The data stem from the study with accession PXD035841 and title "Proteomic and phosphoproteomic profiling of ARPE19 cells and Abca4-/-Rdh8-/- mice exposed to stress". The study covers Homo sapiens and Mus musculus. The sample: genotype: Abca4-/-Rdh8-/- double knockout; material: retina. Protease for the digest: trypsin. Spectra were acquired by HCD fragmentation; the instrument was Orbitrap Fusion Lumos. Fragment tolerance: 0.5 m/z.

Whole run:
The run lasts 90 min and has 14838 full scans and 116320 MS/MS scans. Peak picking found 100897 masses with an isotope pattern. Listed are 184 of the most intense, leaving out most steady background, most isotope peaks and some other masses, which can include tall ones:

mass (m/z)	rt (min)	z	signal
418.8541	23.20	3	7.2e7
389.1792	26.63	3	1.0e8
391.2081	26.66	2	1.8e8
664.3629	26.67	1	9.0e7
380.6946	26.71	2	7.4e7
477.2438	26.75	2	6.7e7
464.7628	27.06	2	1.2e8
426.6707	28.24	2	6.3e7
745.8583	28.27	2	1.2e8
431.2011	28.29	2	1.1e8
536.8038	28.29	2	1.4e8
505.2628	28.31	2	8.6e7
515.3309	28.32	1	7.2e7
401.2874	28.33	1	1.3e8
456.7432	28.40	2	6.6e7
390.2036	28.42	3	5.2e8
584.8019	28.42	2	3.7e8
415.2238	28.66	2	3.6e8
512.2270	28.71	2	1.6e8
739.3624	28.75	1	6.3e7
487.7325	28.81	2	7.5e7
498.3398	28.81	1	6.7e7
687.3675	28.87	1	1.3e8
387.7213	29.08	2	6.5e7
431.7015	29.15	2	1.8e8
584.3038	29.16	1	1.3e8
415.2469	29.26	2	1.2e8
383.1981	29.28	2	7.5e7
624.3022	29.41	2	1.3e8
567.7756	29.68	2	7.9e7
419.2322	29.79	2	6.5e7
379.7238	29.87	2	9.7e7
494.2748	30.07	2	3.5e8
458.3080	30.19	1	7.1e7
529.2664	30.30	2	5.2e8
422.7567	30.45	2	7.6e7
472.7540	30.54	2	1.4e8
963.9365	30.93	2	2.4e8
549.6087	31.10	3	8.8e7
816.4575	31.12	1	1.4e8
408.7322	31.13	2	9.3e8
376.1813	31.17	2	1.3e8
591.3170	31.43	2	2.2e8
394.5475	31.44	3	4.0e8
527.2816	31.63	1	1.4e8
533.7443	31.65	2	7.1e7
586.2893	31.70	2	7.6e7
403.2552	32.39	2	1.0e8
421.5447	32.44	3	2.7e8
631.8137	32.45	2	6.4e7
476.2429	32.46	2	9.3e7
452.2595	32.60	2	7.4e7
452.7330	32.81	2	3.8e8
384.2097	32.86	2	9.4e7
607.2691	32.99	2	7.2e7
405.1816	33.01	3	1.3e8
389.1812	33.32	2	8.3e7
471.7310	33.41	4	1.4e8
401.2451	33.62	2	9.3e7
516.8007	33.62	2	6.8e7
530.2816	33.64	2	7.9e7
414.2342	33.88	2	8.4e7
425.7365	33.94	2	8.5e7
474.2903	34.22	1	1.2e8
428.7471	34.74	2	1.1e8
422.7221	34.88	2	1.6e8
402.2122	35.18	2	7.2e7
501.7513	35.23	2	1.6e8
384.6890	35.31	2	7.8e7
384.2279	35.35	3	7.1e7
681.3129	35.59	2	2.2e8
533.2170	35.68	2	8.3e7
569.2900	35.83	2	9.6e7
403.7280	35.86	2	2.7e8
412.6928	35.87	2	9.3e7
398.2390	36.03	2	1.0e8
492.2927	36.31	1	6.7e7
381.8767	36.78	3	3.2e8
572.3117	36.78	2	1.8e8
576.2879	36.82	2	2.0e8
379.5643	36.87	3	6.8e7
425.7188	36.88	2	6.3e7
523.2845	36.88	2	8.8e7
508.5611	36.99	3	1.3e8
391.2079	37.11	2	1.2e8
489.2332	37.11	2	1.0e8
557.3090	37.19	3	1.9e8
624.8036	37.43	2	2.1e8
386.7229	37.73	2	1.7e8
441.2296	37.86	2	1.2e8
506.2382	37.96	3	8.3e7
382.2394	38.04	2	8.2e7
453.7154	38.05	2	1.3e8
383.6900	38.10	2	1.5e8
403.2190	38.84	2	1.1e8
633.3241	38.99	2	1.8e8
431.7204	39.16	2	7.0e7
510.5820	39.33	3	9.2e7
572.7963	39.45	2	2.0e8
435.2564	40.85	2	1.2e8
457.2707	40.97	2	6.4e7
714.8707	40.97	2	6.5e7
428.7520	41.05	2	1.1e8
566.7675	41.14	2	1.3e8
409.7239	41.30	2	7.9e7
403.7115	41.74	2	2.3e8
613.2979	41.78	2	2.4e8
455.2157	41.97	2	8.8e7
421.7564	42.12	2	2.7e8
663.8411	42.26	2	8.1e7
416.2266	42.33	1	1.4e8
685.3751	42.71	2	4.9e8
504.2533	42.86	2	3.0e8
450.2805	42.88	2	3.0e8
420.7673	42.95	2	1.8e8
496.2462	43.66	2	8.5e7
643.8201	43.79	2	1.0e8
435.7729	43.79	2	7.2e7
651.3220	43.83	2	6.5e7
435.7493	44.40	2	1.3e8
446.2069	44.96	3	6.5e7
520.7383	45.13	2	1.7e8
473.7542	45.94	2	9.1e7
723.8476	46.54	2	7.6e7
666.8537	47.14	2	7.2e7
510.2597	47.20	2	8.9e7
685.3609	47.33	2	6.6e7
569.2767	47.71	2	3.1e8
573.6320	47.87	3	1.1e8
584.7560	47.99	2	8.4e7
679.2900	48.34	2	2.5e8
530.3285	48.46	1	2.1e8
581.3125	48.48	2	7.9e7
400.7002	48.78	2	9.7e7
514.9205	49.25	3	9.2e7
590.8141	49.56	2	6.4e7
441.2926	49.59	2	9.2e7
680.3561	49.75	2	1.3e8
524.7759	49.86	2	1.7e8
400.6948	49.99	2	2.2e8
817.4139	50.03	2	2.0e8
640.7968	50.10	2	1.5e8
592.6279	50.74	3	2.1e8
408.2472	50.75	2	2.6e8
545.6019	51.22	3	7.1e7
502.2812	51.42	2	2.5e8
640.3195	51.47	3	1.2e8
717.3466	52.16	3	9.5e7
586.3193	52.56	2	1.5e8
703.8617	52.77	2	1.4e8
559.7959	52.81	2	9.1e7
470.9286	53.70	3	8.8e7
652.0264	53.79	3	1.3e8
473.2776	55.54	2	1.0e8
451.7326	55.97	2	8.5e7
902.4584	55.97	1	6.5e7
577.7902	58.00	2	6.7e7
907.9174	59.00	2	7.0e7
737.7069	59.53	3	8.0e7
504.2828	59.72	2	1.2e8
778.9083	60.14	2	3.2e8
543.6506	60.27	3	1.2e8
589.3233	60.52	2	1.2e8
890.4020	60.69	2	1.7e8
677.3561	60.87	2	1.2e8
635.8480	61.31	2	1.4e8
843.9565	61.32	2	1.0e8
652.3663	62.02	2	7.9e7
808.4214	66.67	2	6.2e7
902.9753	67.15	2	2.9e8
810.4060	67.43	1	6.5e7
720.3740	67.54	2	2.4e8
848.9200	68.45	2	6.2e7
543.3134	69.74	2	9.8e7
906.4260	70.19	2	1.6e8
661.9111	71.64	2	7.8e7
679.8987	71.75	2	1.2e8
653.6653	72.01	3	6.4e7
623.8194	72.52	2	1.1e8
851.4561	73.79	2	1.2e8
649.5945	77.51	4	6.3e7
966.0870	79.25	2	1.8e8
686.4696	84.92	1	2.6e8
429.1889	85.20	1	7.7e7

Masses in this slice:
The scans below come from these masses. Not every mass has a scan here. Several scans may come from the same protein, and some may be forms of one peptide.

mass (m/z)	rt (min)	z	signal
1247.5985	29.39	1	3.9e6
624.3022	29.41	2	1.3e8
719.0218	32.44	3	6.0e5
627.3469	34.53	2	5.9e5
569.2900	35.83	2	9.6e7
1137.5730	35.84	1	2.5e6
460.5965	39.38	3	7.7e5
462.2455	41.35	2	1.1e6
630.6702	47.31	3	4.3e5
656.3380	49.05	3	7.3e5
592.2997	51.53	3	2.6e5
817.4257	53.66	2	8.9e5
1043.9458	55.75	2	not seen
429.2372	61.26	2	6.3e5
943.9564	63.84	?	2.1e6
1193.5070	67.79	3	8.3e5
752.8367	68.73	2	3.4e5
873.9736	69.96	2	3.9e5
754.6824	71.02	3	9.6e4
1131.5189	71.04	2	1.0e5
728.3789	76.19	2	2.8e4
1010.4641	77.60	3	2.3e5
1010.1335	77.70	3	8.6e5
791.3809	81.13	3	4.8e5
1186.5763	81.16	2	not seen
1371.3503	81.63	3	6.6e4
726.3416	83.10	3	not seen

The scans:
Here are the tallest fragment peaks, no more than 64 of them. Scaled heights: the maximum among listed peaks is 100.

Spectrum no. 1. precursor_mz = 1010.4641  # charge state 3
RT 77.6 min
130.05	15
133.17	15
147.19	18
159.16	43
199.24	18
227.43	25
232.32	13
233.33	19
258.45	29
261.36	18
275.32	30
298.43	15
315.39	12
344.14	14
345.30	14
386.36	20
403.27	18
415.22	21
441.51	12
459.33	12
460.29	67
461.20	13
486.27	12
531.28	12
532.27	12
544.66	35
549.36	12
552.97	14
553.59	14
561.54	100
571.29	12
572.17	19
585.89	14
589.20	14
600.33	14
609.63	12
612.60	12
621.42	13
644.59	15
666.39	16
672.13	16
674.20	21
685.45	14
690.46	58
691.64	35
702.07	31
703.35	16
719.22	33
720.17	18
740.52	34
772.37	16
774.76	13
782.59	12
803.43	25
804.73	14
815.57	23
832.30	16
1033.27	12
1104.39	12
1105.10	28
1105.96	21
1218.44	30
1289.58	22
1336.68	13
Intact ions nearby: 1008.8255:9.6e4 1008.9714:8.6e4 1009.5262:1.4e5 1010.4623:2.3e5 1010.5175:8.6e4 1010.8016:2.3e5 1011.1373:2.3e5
Peptide matches: {"FLDDNNIVTSSGDTTC[Carbamidomethyl]ALWDIETGQQK picked at isotope +1": 0.50, "none of these": 0.50}
Peak assignments:
y1 147.19
y2 275.32
y3 403.27
y4 460.29
y5 561.54
y6 690.46
y7 803.43
y9++ 552.97
y10++ 609.63
b2 261.36
b6 719.22
b7 832.30
b14++ 740.52
y1-NH3 130.05
y3-NH3 386.36
a2 233.33
immonium W 159.16
y4 M+1 461.20
b6 M+1 720.17

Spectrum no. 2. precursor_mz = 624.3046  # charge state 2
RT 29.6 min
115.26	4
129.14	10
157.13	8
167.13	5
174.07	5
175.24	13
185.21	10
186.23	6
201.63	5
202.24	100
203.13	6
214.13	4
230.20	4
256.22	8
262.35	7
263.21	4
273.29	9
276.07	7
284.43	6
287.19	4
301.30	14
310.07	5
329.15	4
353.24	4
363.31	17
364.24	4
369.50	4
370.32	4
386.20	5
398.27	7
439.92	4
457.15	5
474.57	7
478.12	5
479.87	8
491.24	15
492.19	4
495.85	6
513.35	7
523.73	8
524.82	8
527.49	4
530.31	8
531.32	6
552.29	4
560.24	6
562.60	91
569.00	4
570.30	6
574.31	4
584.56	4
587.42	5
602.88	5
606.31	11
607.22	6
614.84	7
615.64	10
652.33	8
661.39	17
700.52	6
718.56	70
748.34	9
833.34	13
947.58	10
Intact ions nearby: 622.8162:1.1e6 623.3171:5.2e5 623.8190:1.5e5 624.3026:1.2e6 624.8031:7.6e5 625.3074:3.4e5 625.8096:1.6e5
Peptide matches: {"SNVNDGVAQSTR": 0.99}
Peak assignments:
y1 175.24
y3 363.31
y4 491.24
y5 562.60
y6 661.39
y7 718.56
y8 833.34
y9 947.58
y10++ 523.73
b2 202.24
b3 301.30
b5 530.31
b6 587.42
y1-H2O 157.13
y7-H2O 700.52
b2-NH3 185.21
b4-NH3 398.27
b5-NH3 513.35
b6-NH3 570.30
a2 174.07
a3 273.29
prec-H2O++ 615.64
y3 M+1 364.24
y4 M+1 492.19

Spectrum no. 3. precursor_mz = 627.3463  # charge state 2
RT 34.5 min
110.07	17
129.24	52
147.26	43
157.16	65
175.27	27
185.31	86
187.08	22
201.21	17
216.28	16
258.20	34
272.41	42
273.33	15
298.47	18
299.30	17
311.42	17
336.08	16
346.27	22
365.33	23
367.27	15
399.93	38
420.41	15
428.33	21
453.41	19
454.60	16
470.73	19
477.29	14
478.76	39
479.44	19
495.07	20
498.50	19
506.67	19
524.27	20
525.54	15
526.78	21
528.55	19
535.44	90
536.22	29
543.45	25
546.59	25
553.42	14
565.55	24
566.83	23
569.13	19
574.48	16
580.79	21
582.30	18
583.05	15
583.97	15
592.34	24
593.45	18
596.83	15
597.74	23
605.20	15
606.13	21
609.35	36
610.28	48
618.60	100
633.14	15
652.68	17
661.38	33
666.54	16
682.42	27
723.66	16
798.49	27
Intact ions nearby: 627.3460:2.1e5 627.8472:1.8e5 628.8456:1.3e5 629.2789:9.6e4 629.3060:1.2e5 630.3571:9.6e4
Peptide matches: {"ALLSAHDTVAQK": 0.99}
Peak assignments:
y1 147.26
y3 346.27
y5 546.59
y6 661.38
y7 798.49
y7++ 399.93
y9++ 478.76
y10++ 535.44
b2 185.31
b3 298.47
y1-H2O 129.24
b4-H2O 367.27
a2 157.16
a5 or y4-NH3 428.33
prec-H2O++ 618.60
immonium H 110.07

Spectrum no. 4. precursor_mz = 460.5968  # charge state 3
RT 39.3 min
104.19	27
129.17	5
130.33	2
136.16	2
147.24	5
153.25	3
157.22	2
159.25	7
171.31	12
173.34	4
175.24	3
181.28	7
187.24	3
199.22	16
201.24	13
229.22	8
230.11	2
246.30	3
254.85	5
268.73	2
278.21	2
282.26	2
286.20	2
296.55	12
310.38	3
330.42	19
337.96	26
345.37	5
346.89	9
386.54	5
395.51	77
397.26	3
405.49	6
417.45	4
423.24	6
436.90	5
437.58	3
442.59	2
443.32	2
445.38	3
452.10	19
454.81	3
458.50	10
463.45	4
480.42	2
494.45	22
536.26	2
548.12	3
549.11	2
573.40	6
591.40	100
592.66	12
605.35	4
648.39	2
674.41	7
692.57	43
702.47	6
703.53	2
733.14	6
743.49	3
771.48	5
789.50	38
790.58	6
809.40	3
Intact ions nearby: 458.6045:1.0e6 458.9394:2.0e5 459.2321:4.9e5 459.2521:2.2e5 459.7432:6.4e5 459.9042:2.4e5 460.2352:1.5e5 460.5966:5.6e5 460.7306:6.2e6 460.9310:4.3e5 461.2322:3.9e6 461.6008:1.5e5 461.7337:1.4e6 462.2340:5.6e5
Peptide matches: {"RHEITGDILVAR": 0.99}
Peak assignments:
y1 175.24
y2 246.30
y3 345.37
y4 458.50
y7 743.49
b3 423.24
b4 536.26
b7 809.40
y2-NH3 229.22
a1 129.17

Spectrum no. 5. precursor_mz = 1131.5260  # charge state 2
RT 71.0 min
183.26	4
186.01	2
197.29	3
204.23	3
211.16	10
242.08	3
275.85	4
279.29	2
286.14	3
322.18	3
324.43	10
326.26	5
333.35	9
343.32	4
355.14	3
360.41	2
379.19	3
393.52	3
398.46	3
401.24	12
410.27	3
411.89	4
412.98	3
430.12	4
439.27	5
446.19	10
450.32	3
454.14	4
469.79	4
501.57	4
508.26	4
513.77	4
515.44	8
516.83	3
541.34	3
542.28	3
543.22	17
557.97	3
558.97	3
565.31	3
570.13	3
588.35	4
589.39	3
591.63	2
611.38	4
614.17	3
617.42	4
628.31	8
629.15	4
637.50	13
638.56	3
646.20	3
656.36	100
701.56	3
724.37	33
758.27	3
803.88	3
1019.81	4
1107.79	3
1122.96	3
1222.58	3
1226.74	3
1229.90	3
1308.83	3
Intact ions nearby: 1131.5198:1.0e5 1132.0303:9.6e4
Peptide matches: {"GC[Carbamidomethyl]DPLLPSNC[Carbamidomethyl]EPVVSPSMFR": 0.90}
Peak assignments:
y2 322.18
y5 637.50
y6 724.37
b3 333.35
b4 430.12
b5 543.22
b6 656.36
a5 515.44
a6 628.31
y5 M+1 638.56

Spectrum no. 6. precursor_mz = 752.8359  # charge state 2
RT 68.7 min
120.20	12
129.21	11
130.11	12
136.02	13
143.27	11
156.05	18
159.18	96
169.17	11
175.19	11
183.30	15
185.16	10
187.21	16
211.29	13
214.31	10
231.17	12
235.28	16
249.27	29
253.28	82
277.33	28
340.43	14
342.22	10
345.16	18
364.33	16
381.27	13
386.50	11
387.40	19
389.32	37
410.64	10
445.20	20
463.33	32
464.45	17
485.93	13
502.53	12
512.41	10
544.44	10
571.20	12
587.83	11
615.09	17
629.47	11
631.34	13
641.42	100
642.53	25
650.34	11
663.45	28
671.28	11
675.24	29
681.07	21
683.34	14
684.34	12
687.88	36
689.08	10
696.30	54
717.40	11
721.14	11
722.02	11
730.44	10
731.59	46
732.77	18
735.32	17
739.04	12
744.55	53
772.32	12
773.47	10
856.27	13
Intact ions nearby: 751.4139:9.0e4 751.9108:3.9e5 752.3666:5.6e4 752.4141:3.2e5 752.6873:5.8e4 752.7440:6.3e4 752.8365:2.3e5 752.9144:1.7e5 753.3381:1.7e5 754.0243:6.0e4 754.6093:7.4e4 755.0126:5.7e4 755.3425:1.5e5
Peptide matches: {"EFWWSQPYQPH": 0.99}
Peak assignments:
y1 156.05
y2 253.28
y3 381.27
y4 544.44
y5 641.42
y9++ 615.09
b2 277.33
b3 463.33
y2-H2O 235.28
b3-H2O 445.20
b4-H2O 631.34
a2 249.27
immonium F 120.20
immonium W 159.18
y5 M+1 642.53

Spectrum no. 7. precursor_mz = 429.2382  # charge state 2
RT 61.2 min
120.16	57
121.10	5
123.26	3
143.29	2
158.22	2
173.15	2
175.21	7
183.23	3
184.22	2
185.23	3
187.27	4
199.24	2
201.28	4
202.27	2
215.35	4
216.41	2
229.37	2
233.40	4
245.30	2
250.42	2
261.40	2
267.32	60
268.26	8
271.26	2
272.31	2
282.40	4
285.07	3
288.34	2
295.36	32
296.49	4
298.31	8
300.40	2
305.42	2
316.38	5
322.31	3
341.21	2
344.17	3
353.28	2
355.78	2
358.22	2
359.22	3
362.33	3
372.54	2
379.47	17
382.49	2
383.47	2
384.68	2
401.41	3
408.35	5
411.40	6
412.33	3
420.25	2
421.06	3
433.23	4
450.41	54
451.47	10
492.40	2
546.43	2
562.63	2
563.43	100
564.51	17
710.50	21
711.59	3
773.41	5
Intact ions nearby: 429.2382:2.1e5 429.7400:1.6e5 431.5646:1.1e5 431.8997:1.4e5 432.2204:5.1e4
Peptide matches: {"FFIAGFR": 0.99}
Peak assignments:
y1 175.21
y2 322.31
y3 379.47
y4 450.41
y5 563.43
y6 710.50
y6++ 355.78
b2 295.36
b3 408.35
y1-NH3 158.22
y3-NH3 362.33
a2 267.32
y4 M+1 451.47
y5 M+1 564.51
y6 M+1 711.59

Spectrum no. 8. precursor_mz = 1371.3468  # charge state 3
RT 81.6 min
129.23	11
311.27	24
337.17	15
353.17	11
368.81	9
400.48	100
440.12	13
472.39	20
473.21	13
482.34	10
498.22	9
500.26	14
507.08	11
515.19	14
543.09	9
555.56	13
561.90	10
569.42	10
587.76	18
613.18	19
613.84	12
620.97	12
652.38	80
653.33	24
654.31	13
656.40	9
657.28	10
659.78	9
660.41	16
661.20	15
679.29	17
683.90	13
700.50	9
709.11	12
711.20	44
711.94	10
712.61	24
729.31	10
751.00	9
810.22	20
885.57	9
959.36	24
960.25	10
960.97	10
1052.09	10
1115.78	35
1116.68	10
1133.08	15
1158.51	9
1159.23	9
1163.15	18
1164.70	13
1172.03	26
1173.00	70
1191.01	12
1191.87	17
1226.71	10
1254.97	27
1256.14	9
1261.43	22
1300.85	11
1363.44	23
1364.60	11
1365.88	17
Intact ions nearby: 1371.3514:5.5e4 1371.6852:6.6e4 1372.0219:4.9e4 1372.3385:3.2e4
Peptide matches: none found

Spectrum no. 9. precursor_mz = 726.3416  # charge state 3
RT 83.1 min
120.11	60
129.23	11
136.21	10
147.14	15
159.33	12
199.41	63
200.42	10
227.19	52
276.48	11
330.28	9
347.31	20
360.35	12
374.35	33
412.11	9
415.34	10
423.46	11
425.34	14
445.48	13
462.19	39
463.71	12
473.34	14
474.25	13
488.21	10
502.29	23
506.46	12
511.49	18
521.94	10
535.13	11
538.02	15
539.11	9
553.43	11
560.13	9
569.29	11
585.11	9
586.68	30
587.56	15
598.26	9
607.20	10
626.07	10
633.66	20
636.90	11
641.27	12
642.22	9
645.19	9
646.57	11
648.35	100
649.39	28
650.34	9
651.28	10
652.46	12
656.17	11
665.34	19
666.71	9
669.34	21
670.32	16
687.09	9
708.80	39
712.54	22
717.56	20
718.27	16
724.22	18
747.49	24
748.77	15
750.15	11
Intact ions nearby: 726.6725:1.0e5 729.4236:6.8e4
Peptide matches: {"LLFAGYDDFNC[Carbamidomethyl]NVWDSLK": 0.99}
Peak assignments:
y1 147.14
y3 347.31
y4 462.19
y5 648.35
y6 747.49
b2 227.19
b5 502.29
b6 665.34
b9++ 521.94
b3 or y6++ 374.35
immonium F 120.11
immonium Y 136.21
y5 M+1 649.39

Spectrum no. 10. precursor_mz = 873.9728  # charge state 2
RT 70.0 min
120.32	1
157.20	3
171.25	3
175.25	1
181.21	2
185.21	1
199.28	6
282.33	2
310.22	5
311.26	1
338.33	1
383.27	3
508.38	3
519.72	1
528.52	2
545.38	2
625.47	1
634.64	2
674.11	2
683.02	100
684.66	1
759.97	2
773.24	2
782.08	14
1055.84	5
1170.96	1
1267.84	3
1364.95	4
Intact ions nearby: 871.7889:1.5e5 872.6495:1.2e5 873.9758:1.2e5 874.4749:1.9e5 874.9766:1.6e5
Peptide matches: {"ALPTPPDPENGLSGILR": 0.99}
Peak assignments:
y1 175.25
y5 545.38
y10 1055.84
y12 1267.84
y12++ 634.64
y13 1364.95
y13++ 683.02
y15++ 782.08
b2 185.21
b3 282.33
b4 383.27
y15-H2O++ 773.24

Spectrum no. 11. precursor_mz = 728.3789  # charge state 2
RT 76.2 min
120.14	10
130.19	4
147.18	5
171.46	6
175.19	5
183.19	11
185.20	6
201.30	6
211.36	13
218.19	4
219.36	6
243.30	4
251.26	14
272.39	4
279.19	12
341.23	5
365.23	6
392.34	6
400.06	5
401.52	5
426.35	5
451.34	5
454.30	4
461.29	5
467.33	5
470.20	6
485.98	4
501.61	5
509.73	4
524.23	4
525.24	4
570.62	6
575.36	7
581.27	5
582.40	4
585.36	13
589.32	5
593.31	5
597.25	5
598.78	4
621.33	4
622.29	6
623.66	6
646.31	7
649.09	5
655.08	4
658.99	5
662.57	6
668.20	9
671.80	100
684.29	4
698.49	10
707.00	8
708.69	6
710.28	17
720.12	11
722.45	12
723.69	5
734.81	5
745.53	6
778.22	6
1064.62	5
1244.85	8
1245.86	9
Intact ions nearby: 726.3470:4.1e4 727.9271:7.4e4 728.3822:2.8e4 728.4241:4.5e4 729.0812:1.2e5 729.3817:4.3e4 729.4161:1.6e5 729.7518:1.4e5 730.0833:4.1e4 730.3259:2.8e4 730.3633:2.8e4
Peptide matches: {"DYLSAGAETFLLR": 0.99}
Peak assignments:
y1 175.19
y10 1064.62
b2 279.19
b3 392.34
b4-H2O 461.29
a2 251.26
a4 451.34
immonium F 120.14

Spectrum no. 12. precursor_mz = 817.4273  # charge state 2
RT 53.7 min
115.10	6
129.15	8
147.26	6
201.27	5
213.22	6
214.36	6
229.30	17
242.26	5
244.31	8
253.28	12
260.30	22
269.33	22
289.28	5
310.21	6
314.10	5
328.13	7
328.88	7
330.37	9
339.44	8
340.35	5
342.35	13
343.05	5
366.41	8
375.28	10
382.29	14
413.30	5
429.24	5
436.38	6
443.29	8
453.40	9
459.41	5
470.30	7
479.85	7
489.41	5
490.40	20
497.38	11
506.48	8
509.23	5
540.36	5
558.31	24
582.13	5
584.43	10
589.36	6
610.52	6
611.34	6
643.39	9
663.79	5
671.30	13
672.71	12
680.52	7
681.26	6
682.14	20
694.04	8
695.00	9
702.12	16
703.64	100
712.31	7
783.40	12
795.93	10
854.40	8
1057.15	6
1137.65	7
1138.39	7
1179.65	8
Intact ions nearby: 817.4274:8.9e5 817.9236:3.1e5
Peptide matches: {"LDPK[Carbamyl]IAVAAQNC[Carbamidomethyl]YK": 0.90}
Peak assignments:
y1 147.26
y2 310.21
y3 470.30
y4 584.43
y5 712.31
y6 783.40
y7 854.40
y10 1137.65
y12++ 703.64
b2 229.30
b4 497.38
b5 610.52
y1-H2O 129.15
a2 201.27

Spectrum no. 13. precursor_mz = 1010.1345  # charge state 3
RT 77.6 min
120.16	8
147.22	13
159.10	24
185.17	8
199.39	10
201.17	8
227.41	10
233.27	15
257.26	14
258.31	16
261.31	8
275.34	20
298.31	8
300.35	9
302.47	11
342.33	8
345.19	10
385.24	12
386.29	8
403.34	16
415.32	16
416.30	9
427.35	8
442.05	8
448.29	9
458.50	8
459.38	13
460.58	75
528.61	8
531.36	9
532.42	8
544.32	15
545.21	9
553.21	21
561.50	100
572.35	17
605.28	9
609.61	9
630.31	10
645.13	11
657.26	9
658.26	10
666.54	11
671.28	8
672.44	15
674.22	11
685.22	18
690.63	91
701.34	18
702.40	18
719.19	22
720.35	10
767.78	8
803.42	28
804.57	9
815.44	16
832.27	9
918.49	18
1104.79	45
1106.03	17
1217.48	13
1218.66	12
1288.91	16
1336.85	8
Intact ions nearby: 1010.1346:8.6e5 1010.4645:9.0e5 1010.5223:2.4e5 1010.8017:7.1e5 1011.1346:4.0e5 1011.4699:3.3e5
Peptide matches: {"FLDDNNIVTSSGDTTC[Carbamidomethyl]ALWDIETGQQK": 0.99}
Peak assignments:
y1 147.22
y2 275.34
y3 403.34
y4 460.58
y5 561.50
y6 690.63
y7 803.42
y8 918.49
y9 1104.79
y9++ 553.21
y10++ 609.61
y11 1288.91
y11++ 645.13
b2 261.31
b5 605.28
y2-H2O 257.26
y2-NH3 258.31
y6-H2O 672.44
b6-NH3 702.40
b7-NH3 815.44
a2 233.27
immonium F 120.16
immonium W 159.10
y7 M+1 804.57

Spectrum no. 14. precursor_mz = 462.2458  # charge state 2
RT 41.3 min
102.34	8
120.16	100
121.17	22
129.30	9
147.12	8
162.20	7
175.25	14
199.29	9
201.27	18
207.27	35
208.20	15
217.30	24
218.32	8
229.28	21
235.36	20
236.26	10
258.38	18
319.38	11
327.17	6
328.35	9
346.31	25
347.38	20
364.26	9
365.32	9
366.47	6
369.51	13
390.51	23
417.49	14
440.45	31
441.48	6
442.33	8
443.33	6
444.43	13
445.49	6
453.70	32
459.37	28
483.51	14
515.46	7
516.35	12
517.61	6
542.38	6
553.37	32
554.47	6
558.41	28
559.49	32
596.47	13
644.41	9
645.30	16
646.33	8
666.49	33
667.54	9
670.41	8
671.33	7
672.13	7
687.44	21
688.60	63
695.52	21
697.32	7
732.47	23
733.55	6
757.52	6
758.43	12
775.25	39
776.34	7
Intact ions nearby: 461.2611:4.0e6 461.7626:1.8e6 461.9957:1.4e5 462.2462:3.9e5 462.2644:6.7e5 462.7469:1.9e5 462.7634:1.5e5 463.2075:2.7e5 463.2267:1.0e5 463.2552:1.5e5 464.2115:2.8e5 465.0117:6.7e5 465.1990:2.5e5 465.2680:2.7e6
Peptide matches: {"SGLLYAGDK": 0.90}
Peak assignments:
y1 147.12
y3 319.38
y5 553.37
y6 666.49
b3 258.38
y1-H2O 129.30
b5-H2O 516.35
b7-H2O 644.41
y4 or y7++ 390.51
prec-H2O++ 453.70
y5 M+1 554.47
y6 M+1 667.54

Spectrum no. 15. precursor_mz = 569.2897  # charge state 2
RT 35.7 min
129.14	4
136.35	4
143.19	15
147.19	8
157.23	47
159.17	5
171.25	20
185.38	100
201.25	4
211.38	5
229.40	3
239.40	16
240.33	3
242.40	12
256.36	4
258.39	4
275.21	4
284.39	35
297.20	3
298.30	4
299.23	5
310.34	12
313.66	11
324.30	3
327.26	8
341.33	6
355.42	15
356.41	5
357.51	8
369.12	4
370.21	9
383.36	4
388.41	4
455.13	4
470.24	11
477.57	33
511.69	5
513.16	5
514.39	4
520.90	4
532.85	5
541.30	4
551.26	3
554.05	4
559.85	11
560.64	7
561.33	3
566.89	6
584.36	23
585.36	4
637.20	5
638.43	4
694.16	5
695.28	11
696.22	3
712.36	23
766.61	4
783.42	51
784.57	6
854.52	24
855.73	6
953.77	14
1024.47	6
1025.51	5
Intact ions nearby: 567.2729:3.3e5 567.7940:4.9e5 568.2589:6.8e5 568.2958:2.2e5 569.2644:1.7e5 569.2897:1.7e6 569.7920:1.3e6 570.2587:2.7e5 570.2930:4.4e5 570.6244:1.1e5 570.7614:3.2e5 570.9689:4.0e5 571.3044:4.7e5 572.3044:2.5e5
Relative to scan 12, the neutral mass is about 496.28 Da lighter. Recurring here: scan 12's y1, y2, y3, y4, y5, y6 and y7.
Peptide matches: {"IAVAAQNC[Carbamidomethyl]YK": 0.99}
Peak assignments:
y1 147.19
y2 310.34
y3 470.24
y4 584.36
y5 712.36
y6 783.42
y7 854.52
y8 953.77
y8++ 477.57
b2 185.38
b3 284.39
b4 355.42
y1-H2O 129.14
y5-NH3 695.28
a2 157.23
a3 256.36
immonium Y 136.35
b4 M+1 356.41
y4 M+1 585.36
y5-NH3 M+1 696.22
y6 M+1 784.57

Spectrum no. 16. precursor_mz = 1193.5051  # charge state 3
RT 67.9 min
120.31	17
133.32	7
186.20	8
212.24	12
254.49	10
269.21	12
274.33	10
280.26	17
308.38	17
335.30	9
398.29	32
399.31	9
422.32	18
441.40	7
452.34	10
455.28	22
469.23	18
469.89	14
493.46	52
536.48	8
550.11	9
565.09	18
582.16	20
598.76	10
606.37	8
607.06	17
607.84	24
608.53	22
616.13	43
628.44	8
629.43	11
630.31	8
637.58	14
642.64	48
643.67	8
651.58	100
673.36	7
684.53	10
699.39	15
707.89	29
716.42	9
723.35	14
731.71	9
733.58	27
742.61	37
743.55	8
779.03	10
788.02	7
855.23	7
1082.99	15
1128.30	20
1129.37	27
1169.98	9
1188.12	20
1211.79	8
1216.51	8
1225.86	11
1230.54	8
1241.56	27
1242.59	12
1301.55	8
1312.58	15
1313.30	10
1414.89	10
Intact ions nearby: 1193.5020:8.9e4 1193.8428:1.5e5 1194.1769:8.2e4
Peptide matches: {"QTFTGHESDINAIC[Carbamidomethyl]FFPN[Deamidated]GEAIC[Carbamidomethyl]TGSDDASC[Carbamidomethyl]R": 0.45, "QTFTGHESDINAIC[Carbamidomethyl]FFPNGEAIC[Carbamidomethyl]TGSDDASC[Carbamidomethyl]R picked at isotope +1": 0.25, "none of these": 0.30}
Either deamidation, or the instrument picked a heavier isotope.
Peak assignments (first sequence):
y2 335.30
y3 422.32
y4 493.46
y5 608.53
y6 723.35
y10 1128.30
y10++ 565.09
y11 1241.56
y12 1312.58
y19++ 1082.99
b11 1230.54
b11++ 616.13
b12 1301.55
b12++ 651.58
b13 1414.89
b13++ 707.89
b14++ 788.02
b21++ 1169.98
b12-H2O++ 642.64
immonium F 120.31
y11 M+1 1242.59

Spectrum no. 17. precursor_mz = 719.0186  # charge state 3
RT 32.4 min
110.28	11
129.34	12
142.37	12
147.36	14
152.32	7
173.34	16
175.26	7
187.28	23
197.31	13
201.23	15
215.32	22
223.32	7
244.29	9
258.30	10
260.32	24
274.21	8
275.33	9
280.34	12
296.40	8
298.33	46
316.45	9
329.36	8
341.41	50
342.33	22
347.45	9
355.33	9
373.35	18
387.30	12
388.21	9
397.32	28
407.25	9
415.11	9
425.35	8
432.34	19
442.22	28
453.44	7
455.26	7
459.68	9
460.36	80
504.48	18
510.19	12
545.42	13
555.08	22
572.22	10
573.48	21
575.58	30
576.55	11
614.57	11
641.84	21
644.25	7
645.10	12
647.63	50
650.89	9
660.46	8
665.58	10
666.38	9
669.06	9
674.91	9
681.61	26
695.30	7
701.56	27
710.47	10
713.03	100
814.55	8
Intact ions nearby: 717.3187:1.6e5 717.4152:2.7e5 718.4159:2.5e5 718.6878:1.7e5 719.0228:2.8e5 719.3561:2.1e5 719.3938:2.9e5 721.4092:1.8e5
Peptide matches: {"LTTVLTTHHHWDHAGGNEK picked at isotope +1": 0.35, "none of these": 0.65}
Peak assignments:
y1 147.36
y5 504.48
y6 575.58
y17+++ 647.63
b2 215.32
b3 316.45
y1-H2O 129.34
y2-H2O 258.30
y3-NH3 373.35
b2-H2O 197.31
b3-H2O 298.33
immonium H 110.28
y6 M+1 576.55

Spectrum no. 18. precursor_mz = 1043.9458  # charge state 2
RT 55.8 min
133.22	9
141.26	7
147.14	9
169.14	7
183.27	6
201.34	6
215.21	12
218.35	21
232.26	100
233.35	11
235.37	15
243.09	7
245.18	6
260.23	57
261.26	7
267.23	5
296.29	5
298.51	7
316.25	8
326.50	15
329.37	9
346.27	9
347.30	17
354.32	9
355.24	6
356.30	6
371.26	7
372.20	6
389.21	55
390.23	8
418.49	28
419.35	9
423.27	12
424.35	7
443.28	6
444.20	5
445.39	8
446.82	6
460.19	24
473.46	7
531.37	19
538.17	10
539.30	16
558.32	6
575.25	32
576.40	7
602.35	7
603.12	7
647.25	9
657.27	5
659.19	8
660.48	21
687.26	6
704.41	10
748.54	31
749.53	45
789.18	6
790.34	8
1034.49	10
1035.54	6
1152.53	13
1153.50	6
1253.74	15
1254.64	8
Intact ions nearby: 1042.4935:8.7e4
Peptide matches: {"C[Carbamidomethyl]VEADEETFESEELAEAK picked at isotope +1": 0.99}
Peak assignments:
y1 147.14
y2 218.35
y3 347.30
y4 418.49
y5 531.37
y6 660.48
y10 1152.53
y11 1253.74
b2 260.23
b3 389.21
b4 460.19
b5 575.25
b6 704.41
y2-NH3 201.34
y3-H2O 329.37
b3-H2O 371.26
b4-NH3 443.28
b5-NH3 558.32
a1 133.22
a2 232.26
prec-H2O++ 1034.49
b3 M+1 390.23
y4 M+1 419.35
b5 M+1 576.40
y10 M+1 1153.50
y11 M+1 1254.64

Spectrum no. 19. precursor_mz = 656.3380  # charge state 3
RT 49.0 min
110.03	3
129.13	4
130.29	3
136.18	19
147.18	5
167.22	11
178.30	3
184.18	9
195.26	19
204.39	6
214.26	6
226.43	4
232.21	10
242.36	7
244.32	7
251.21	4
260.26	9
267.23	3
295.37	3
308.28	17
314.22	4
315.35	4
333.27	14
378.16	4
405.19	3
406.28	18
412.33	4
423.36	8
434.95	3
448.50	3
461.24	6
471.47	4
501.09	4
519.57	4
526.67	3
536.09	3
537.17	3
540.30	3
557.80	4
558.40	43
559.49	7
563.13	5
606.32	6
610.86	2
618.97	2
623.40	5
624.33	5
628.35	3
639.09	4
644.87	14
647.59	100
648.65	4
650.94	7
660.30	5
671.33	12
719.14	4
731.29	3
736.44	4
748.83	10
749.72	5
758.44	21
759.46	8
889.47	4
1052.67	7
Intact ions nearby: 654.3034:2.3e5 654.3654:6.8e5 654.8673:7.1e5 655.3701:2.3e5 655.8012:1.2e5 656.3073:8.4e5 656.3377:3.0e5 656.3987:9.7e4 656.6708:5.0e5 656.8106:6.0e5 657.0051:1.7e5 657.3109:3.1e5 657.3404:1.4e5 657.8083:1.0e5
Peptide matches: {"GHLYGTSVNAVHAVLDEGK": 0.99}
Peak assignments:
y1 147.18
y2 204.39
y3 333.27
y4 448.50
y15++ 748.83
b2 195.26
b3 308.28
b4 471.47
b10++ 501.09
b12++ 618.97
a2 or y3++ 167.22
immonium Y 136.18

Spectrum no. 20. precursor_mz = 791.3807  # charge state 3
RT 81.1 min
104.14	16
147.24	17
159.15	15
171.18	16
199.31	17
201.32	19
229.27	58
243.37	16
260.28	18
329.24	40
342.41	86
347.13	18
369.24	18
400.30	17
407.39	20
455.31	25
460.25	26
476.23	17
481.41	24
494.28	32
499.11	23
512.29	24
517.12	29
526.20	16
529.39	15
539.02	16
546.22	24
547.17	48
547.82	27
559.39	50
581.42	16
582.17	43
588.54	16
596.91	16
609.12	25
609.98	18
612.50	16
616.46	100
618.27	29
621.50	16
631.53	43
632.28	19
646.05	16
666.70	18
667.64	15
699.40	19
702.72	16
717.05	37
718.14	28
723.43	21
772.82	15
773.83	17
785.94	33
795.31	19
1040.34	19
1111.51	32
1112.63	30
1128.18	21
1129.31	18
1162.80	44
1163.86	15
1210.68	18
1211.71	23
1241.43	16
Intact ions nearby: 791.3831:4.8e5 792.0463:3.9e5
Peptide matches: {"VSC[Carbamidomethyl]LGVTADGMAVATGSWDSFLK": 0.99}
Peak assignments:
y1 147.24
y2 260.28
y3 407.39
y4 494.28
y5 609.12
y6 795.31
y9 1040.34
y10 1111.51
y11 1210.68
b3 347.13
b4 460.25
b5 517.12
b6 616.46
b11++ 546.22
b12++ 582.17
b13++ 631.53
b14++ 666.70
y4-H2O 476.23
y22-H2O++ 1128.18
b3-H2O 329.24
b5-H2O 499.11
b7-H2O 699.40
b15++ or b7 717.05
immonium M 104.14
immonium W 159.15

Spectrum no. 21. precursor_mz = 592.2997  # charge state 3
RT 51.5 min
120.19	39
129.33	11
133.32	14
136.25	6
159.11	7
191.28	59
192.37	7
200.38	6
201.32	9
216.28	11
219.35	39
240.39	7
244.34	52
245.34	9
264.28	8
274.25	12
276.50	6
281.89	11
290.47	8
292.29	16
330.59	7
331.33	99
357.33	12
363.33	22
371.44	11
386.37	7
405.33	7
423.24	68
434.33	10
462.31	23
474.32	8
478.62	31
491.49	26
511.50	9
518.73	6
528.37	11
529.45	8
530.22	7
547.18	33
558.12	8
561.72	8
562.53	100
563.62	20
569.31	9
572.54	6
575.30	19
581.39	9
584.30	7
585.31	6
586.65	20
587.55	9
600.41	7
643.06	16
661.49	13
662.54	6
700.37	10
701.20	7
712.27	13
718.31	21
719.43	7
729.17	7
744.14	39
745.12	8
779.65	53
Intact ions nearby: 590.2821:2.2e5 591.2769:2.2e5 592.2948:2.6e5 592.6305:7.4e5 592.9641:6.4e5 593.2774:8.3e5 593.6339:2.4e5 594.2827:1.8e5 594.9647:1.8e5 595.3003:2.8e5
Against scan 2, this peptide measures about 527.28 Da heavier. Recurring here: that scan's y3, y4, y5, y6 and y7.
Peptide matches: {"GWLK[Carbamyl]SNVNDGVAQSTR": 0.85, "none of these": 0.15}
Peak assignments:
y3 363.33
y4 491.49
y5 562.53
y5++ 281.89
y6 661.49
y6++ 331.33
y7 718.31
b2 244.34
b3 357.33
b4 528.37
b10++ 558.12
b12++ 643.06
a2 216.28
y14+++ or b4-NH3 511.50
prec-H2O+++ 586.65
immonium W 159.11
y5 M+1 563.62
y6 M+1 662.54
y7 M+1 719.43

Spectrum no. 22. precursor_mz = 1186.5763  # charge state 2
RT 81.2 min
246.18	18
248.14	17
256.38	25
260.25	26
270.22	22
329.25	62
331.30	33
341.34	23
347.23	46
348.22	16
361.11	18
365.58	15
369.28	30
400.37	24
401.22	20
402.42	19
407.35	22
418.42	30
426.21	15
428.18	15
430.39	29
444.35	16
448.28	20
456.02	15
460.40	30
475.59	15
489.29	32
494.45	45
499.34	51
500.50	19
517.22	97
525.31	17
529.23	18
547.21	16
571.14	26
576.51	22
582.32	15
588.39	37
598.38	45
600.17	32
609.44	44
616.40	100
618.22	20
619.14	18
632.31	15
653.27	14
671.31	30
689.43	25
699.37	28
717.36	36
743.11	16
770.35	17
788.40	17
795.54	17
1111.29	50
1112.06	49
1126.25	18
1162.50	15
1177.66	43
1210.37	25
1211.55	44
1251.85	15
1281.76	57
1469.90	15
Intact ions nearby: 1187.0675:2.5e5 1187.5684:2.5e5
The same neutral mass as scan 20, at another charge and at about the same time. Shared peaks include that scan's b4, b5, b6, y2, y3, y4, y5 and y6.
Peptide matches: {"VSC[Carbamidomethyl]LGVTADGMAVATGSWDSFLK": 0.90}
Peak assignments:
y2 260.25
y3 407.35
y4 494.45
y5 609.44
y6 795.54
y12 1281.76
y14 1469.90
b3 347.23
b4 460.40
b5 517.22
b6 616.40
b7 717.36
b8 788.40
b12 1162.50
b3-H2O 329.25
b5-H2O 499.34
b6-H2O 598.38
b7-H2O 699.37
b8-H2O 770.35
a5 489.29
a6 588.39
a7 689.43
prec-H2O++ 1177.66
b5-H2O M+1 500.50

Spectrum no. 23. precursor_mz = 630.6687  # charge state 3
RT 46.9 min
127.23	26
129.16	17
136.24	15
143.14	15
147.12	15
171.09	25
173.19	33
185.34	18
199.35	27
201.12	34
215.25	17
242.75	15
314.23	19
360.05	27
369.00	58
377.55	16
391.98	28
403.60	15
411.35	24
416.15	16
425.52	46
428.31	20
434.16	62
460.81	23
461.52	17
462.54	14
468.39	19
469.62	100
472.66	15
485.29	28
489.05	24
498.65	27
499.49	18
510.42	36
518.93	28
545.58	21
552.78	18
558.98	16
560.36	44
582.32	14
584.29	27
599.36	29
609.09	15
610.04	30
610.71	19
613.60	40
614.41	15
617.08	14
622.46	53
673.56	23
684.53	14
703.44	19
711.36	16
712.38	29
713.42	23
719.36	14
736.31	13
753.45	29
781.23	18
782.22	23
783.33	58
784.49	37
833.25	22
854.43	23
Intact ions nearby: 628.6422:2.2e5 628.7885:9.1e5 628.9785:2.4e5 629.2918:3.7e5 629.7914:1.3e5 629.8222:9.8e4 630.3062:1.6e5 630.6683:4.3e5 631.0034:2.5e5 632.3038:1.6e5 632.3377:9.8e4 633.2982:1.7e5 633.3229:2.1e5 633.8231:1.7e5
Compared with scan 12, the neutral mass is about 256.14 Da heavier. Shared peaks include scan 12's y1, y4, y5, y6, y7 and y12++. Shifted by that mass: that scan's b2 to 485.29 (b4 here), b4 to 753.45 (b6 here).
Peptide matches: {"QKLDPK[Carbamyl]IAVAAQNC[Carbamidomethyl]YK": 0.80, "none of these": 0.20}
Peak assignments:
y1 147.12
y4 584.29
y5 712.38
y6 783.33
y7 854.43
y12++ 703.44
b4 485.29
b5 582.32
b6 753.45
b7++ 434.16
b9++ 518.93
y1-H2O or b2++ 129.16
b8++ or y12+++ 469.62
b10-H2O++ or y14+++ 545.58
immonium Y 136.24
y6 M+1 784.49

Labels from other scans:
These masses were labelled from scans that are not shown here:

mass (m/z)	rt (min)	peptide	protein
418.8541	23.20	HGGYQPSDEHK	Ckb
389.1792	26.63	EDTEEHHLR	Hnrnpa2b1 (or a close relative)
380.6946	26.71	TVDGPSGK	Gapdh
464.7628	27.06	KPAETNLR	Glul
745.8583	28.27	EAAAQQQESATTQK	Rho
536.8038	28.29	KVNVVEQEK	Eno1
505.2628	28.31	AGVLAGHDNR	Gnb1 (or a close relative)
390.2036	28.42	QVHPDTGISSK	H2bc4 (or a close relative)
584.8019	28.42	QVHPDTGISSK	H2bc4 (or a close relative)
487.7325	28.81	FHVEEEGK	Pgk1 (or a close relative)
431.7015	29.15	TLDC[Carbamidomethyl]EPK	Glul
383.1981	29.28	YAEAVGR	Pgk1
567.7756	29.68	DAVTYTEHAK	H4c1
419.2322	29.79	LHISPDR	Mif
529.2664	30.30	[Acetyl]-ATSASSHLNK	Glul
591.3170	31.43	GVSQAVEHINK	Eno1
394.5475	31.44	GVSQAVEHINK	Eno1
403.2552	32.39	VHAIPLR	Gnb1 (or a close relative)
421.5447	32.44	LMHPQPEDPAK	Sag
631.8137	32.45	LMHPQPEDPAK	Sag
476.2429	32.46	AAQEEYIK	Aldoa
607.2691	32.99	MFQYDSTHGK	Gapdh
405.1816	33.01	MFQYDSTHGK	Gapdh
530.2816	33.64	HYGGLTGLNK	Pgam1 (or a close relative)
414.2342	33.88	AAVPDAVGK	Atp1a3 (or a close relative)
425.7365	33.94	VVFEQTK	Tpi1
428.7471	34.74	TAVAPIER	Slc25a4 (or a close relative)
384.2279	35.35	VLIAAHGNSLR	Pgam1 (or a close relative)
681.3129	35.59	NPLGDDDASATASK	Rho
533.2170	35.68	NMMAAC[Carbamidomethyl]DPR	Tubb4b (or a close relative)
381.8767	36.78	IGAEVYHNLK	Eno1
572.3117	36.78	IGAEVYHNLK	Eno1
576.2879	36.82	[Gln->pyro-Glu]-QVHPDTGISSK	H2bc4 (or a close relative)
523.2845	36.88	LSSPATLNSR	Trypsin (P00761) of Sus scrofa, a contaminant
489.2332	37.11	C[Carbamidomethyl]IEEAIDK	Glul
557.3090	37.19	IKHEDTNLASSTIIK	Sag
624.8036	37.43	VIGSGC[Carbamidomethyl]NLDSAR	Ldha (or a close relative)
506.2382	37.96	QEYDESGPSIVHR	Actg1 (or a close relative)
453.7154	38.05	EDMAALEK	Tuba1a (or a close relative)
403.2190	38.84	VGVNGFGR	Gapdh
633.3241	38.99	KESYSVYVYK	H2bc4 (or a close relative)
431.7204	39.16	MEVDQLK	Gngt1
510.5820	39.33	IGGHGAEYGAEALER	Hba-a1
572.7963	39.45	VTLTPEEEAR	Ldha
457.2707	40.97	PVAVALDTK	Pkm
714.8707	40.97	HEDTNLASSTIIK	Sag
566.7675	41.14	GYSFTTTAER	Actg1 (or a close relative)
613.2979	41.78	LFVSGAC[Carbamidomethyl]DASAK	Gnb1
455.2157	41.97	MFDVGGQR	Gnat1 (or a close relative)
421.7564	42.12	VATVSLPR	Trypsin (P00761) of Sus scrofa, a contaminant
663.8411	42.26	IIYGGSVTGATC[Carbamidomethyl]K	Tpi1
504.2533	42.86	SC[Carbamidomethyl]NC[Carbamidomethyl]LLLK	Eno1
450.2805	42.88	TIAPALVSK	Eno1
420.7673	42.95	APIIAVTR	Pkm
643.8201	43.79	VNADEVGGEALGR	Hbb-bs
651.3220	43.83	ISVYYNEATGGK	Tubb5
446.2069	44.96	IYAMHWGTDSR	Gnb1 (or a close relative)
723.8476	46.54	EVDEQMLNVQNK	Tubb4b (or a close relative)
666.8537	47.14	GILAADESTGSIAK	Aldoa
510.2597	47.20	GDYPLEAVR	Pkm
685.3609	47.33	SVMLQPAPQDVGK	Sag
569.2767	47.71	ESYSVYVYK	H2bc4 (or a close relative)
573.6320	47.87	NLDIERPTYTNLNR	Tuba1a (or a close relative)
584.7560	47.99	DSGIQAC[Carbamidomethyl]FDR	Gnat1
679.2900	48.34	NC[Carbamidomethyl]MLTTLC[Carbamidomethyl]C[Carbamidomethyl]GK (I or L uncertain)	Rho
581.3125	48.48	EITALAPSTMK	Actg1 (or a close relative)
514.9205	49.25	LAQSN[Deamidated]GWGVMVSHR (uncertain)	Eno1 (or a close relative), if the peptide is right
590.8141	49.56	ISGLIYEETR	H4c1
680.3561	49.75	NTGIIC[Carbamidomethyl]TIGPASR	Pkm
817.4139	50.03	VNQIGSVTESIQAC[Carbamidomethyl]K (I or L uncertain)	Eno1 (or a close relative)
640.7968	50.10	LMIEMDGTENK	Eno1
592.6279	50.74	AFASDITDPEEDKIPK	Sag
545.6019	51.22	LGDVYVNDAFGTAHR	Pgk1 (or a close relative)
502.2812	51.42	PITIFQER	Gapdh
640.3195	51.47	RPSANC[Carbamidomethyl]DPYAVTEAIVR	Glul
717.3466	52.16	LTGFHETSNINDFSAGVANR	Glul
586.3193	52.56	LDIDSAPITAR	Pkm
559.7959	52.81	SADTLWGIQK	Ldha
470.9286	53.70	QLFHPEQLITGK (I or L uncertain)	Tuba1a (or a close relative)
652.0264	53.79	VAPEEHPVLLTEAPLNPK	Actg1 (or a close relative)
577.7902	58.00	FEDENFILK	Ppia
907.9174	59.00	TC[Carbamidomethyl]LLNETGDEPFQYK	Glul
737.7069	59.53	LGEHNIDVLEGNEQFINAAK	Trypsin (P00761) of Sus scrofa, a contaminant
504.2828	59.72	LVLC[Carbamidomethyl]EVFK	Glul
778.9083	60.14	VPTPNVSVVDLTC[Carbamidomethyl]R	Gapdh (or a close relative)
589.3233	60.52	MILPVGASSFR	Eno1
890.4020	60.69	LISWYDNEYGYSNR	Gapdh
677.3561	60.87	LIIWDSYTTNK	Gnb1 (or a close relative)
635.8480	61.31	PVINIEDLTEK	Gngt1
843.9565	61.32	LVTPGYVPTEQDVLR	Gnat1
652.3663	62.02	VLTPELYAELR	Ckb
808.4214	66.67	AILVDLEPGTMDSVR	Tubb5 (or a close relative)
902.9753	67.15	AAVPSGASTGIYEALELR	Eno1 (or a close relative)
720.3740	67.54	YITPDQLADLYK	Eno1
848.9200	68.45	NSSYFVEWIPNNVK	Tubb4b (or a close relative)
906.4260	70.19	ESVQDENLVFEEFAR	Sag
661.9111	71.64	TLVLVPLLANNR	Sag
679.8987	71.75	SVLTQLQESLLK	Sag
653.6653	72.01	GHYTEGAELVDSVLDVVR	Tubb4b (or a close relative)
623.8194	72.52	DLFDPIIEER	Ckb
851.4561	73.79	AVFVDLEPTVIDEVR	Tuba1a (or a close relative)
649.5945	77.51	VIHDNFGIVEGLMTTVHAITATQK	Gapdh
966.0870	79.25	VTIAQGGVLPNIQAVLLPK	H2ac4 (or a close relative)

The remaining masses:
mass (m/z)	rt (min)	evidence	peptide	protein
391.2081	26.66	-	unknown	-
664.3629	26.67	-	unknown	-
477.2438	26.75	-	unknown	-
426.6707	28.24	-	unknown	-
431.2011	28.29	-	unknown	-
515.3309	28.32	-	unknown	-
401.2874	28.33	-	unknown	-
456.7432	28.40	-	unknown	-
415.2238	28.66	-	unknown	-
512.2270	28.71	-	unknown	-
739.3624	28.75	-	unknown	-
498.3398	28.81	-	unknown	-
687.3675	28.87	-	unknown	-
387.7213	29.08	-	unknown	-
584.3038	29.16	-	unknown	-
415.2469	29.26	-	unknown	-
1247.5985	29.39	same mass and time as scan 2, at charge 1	SNVNDGVAQSTR	Tpi1
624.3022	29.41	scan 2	SNVNDGVAQSTR	Tpi1
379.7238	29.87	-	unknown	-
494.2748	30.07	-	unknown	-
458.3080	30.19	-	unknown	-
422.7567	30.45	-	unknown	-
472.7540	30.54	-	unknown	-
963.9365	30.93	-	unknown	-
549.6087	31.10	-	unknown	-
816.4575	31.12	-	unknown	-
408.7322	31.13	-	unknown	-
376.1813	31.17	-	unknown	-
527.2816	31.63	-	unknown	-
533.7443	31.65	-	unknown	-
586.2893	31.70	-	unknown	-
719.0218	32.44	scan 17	LTTVLTTHHHWDHAGGNEK picked at isotope +1 (only a guess)	Hagh, if the peptide is right
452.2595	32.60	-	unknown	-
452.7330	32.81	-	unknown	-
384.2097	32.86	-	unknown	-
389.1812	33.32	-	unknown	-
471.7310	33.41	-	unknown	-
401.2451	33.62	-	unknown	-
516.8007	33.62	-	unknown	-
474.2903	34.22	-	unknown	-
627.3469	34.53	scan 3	ALLSAHDTVAQK	Mpp4
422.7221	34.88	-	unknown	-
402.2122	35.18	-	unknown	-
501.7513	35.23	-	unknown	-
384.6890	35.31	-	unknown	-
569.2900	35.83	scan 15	IAVAAQNC[Carbamidomethyl]YK	Tpi1
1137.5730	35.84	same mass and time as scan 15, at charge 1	IAVAAQNC[Carbamidomethyl]YK	Tpi1
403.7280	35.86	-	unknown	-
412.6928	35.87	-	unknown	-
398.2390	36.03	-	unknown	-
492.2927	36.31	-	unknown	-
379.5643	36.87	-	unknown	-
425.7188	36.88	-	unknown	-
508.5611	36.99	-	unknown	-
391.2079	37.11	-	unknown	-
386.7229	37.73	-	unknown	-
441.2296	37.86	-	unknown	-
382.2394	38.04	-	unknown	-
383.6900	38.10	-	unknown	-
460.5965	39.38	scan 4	RHEITGDILVAR	Mpp4
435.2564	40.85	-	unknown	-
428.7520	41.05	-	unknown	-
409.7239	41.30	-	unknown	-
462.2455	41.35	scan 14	SGLLYAGDK	Mpp4
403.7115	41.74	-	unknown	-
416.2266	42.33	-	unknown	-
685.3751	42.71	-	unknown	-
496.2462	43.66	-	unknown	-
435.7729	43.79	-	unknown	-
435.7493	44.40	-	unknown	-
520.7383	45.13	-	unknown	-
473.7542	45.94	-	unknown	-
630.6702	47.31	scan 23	QKLDPK[Carbamyl]IAVAAQNC[Carbamidomethyl]YK (uncertain)	Tpi1, if the peptide is right
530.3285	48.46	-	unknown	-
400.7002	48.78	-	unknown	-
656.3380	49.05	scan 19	GHLYGTSVNAVHAVLDEGK	Mpp4
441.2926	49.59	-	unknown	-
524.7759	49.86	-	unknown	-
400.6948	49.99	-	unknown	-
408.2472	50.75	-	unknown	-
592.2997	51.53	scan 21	GWLK[Carbamyl]SNVNDGVAQSTR	Tpi1
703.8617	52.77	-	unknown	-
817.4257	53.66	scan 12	LDPK[Carbamyl]IAVAAQNC[Carbamidomethyl]YK	Tpi1
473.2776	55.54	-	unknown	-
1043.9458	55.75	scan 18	C[Carbamidomethyl]VEADEETFESEELAEAK picked at isotope +1	Mpp4
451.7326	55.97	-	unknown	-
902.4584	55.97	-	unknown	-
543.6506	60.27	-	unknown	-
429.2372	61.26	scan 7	FFIAGFR	Mpp4
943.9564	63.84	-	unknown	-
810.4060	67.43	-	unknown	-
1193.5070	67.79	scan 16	QTFTGHESDINAIC[Carbamidomethyl]FFPN[Deamidated]GEAIC[Carbamidomethyl]TGSDDASC[Carbamidomethyl]R (only a guess)	Gnb3, if the peptide is right
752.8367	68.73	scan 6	EFWWSQPYQPH	Mpp4
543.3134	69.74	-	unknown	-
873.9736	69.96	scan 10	ALPTPPDPENGLSGILR	Mpp4
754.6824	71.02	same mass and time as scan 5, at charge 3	GC[Carbamidomethyl]DPLLPSNC[Carbamidomethyl]EPVVSPSMFR	Pcif1
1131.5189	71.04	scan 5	GC[Carbamidomethyl]DPLLPSNC[Carbamidomethyl]EPVVSPSMFR	Pcif1
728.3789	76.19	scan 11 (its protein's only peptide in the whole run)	DYLSAGAETFLLR	Ercc4 (rests on one peptide)
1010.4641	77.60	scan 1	FLDDNNIVTSSGDTTC[Carbamidomethyl]ALWDIETGQQK picked at isotope +1 (uncertain)	Gnb3, if the peptide is right
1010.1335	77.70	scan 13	FLDDNNIVTSSGDTTC[Carbamidomethyl]ALWDIETGQQK	Gnb3
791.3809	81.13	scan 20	VSC[Carbamidomethyl]LGVTADGMAVATGSWDSFLK	Gnb3
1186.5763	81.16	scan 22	VSC[Carbamidomethyl]LGVTADGMAVATGSWDSFLK	Gnb3
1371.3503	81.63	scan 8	unknown	-
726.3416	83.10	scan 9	LLFAGYDDFNC[Carbamidomethyl]NVWDSLK	Gnb3
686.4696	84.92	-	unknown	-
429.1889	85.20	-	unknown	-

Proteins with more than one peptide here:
- Scans 2, 12, 15 and 21: 4 peptides of Triosephosphate isomerase (Tpi1, P17751). These scans cover residues 56-69 and 191-206 of its 249 residues. Scan 23 may belong here too.
- Scans 3, 4, 6, 7, 10, 14, 18 and 19: 8 peptides of MAGUK p55 subfamily member 4 (Mpp4, Q6P7F1). These scans cover residues 16-32, 120-131, 169-180, 190-198, 313-323, 346-363, 373-379 and 500-518 of its 635 residues.
- Scans 9, 13, 20 and 22: 3 peptides of Guanine nucleotide-binding protein G(I)/G(S)/G(T) subunit beta-3 (Gnb3, Q61011). These scans cover residues 151-177, 284-301 and 315-337 of its 340 residues. Scans 1 and 16 may belong here too.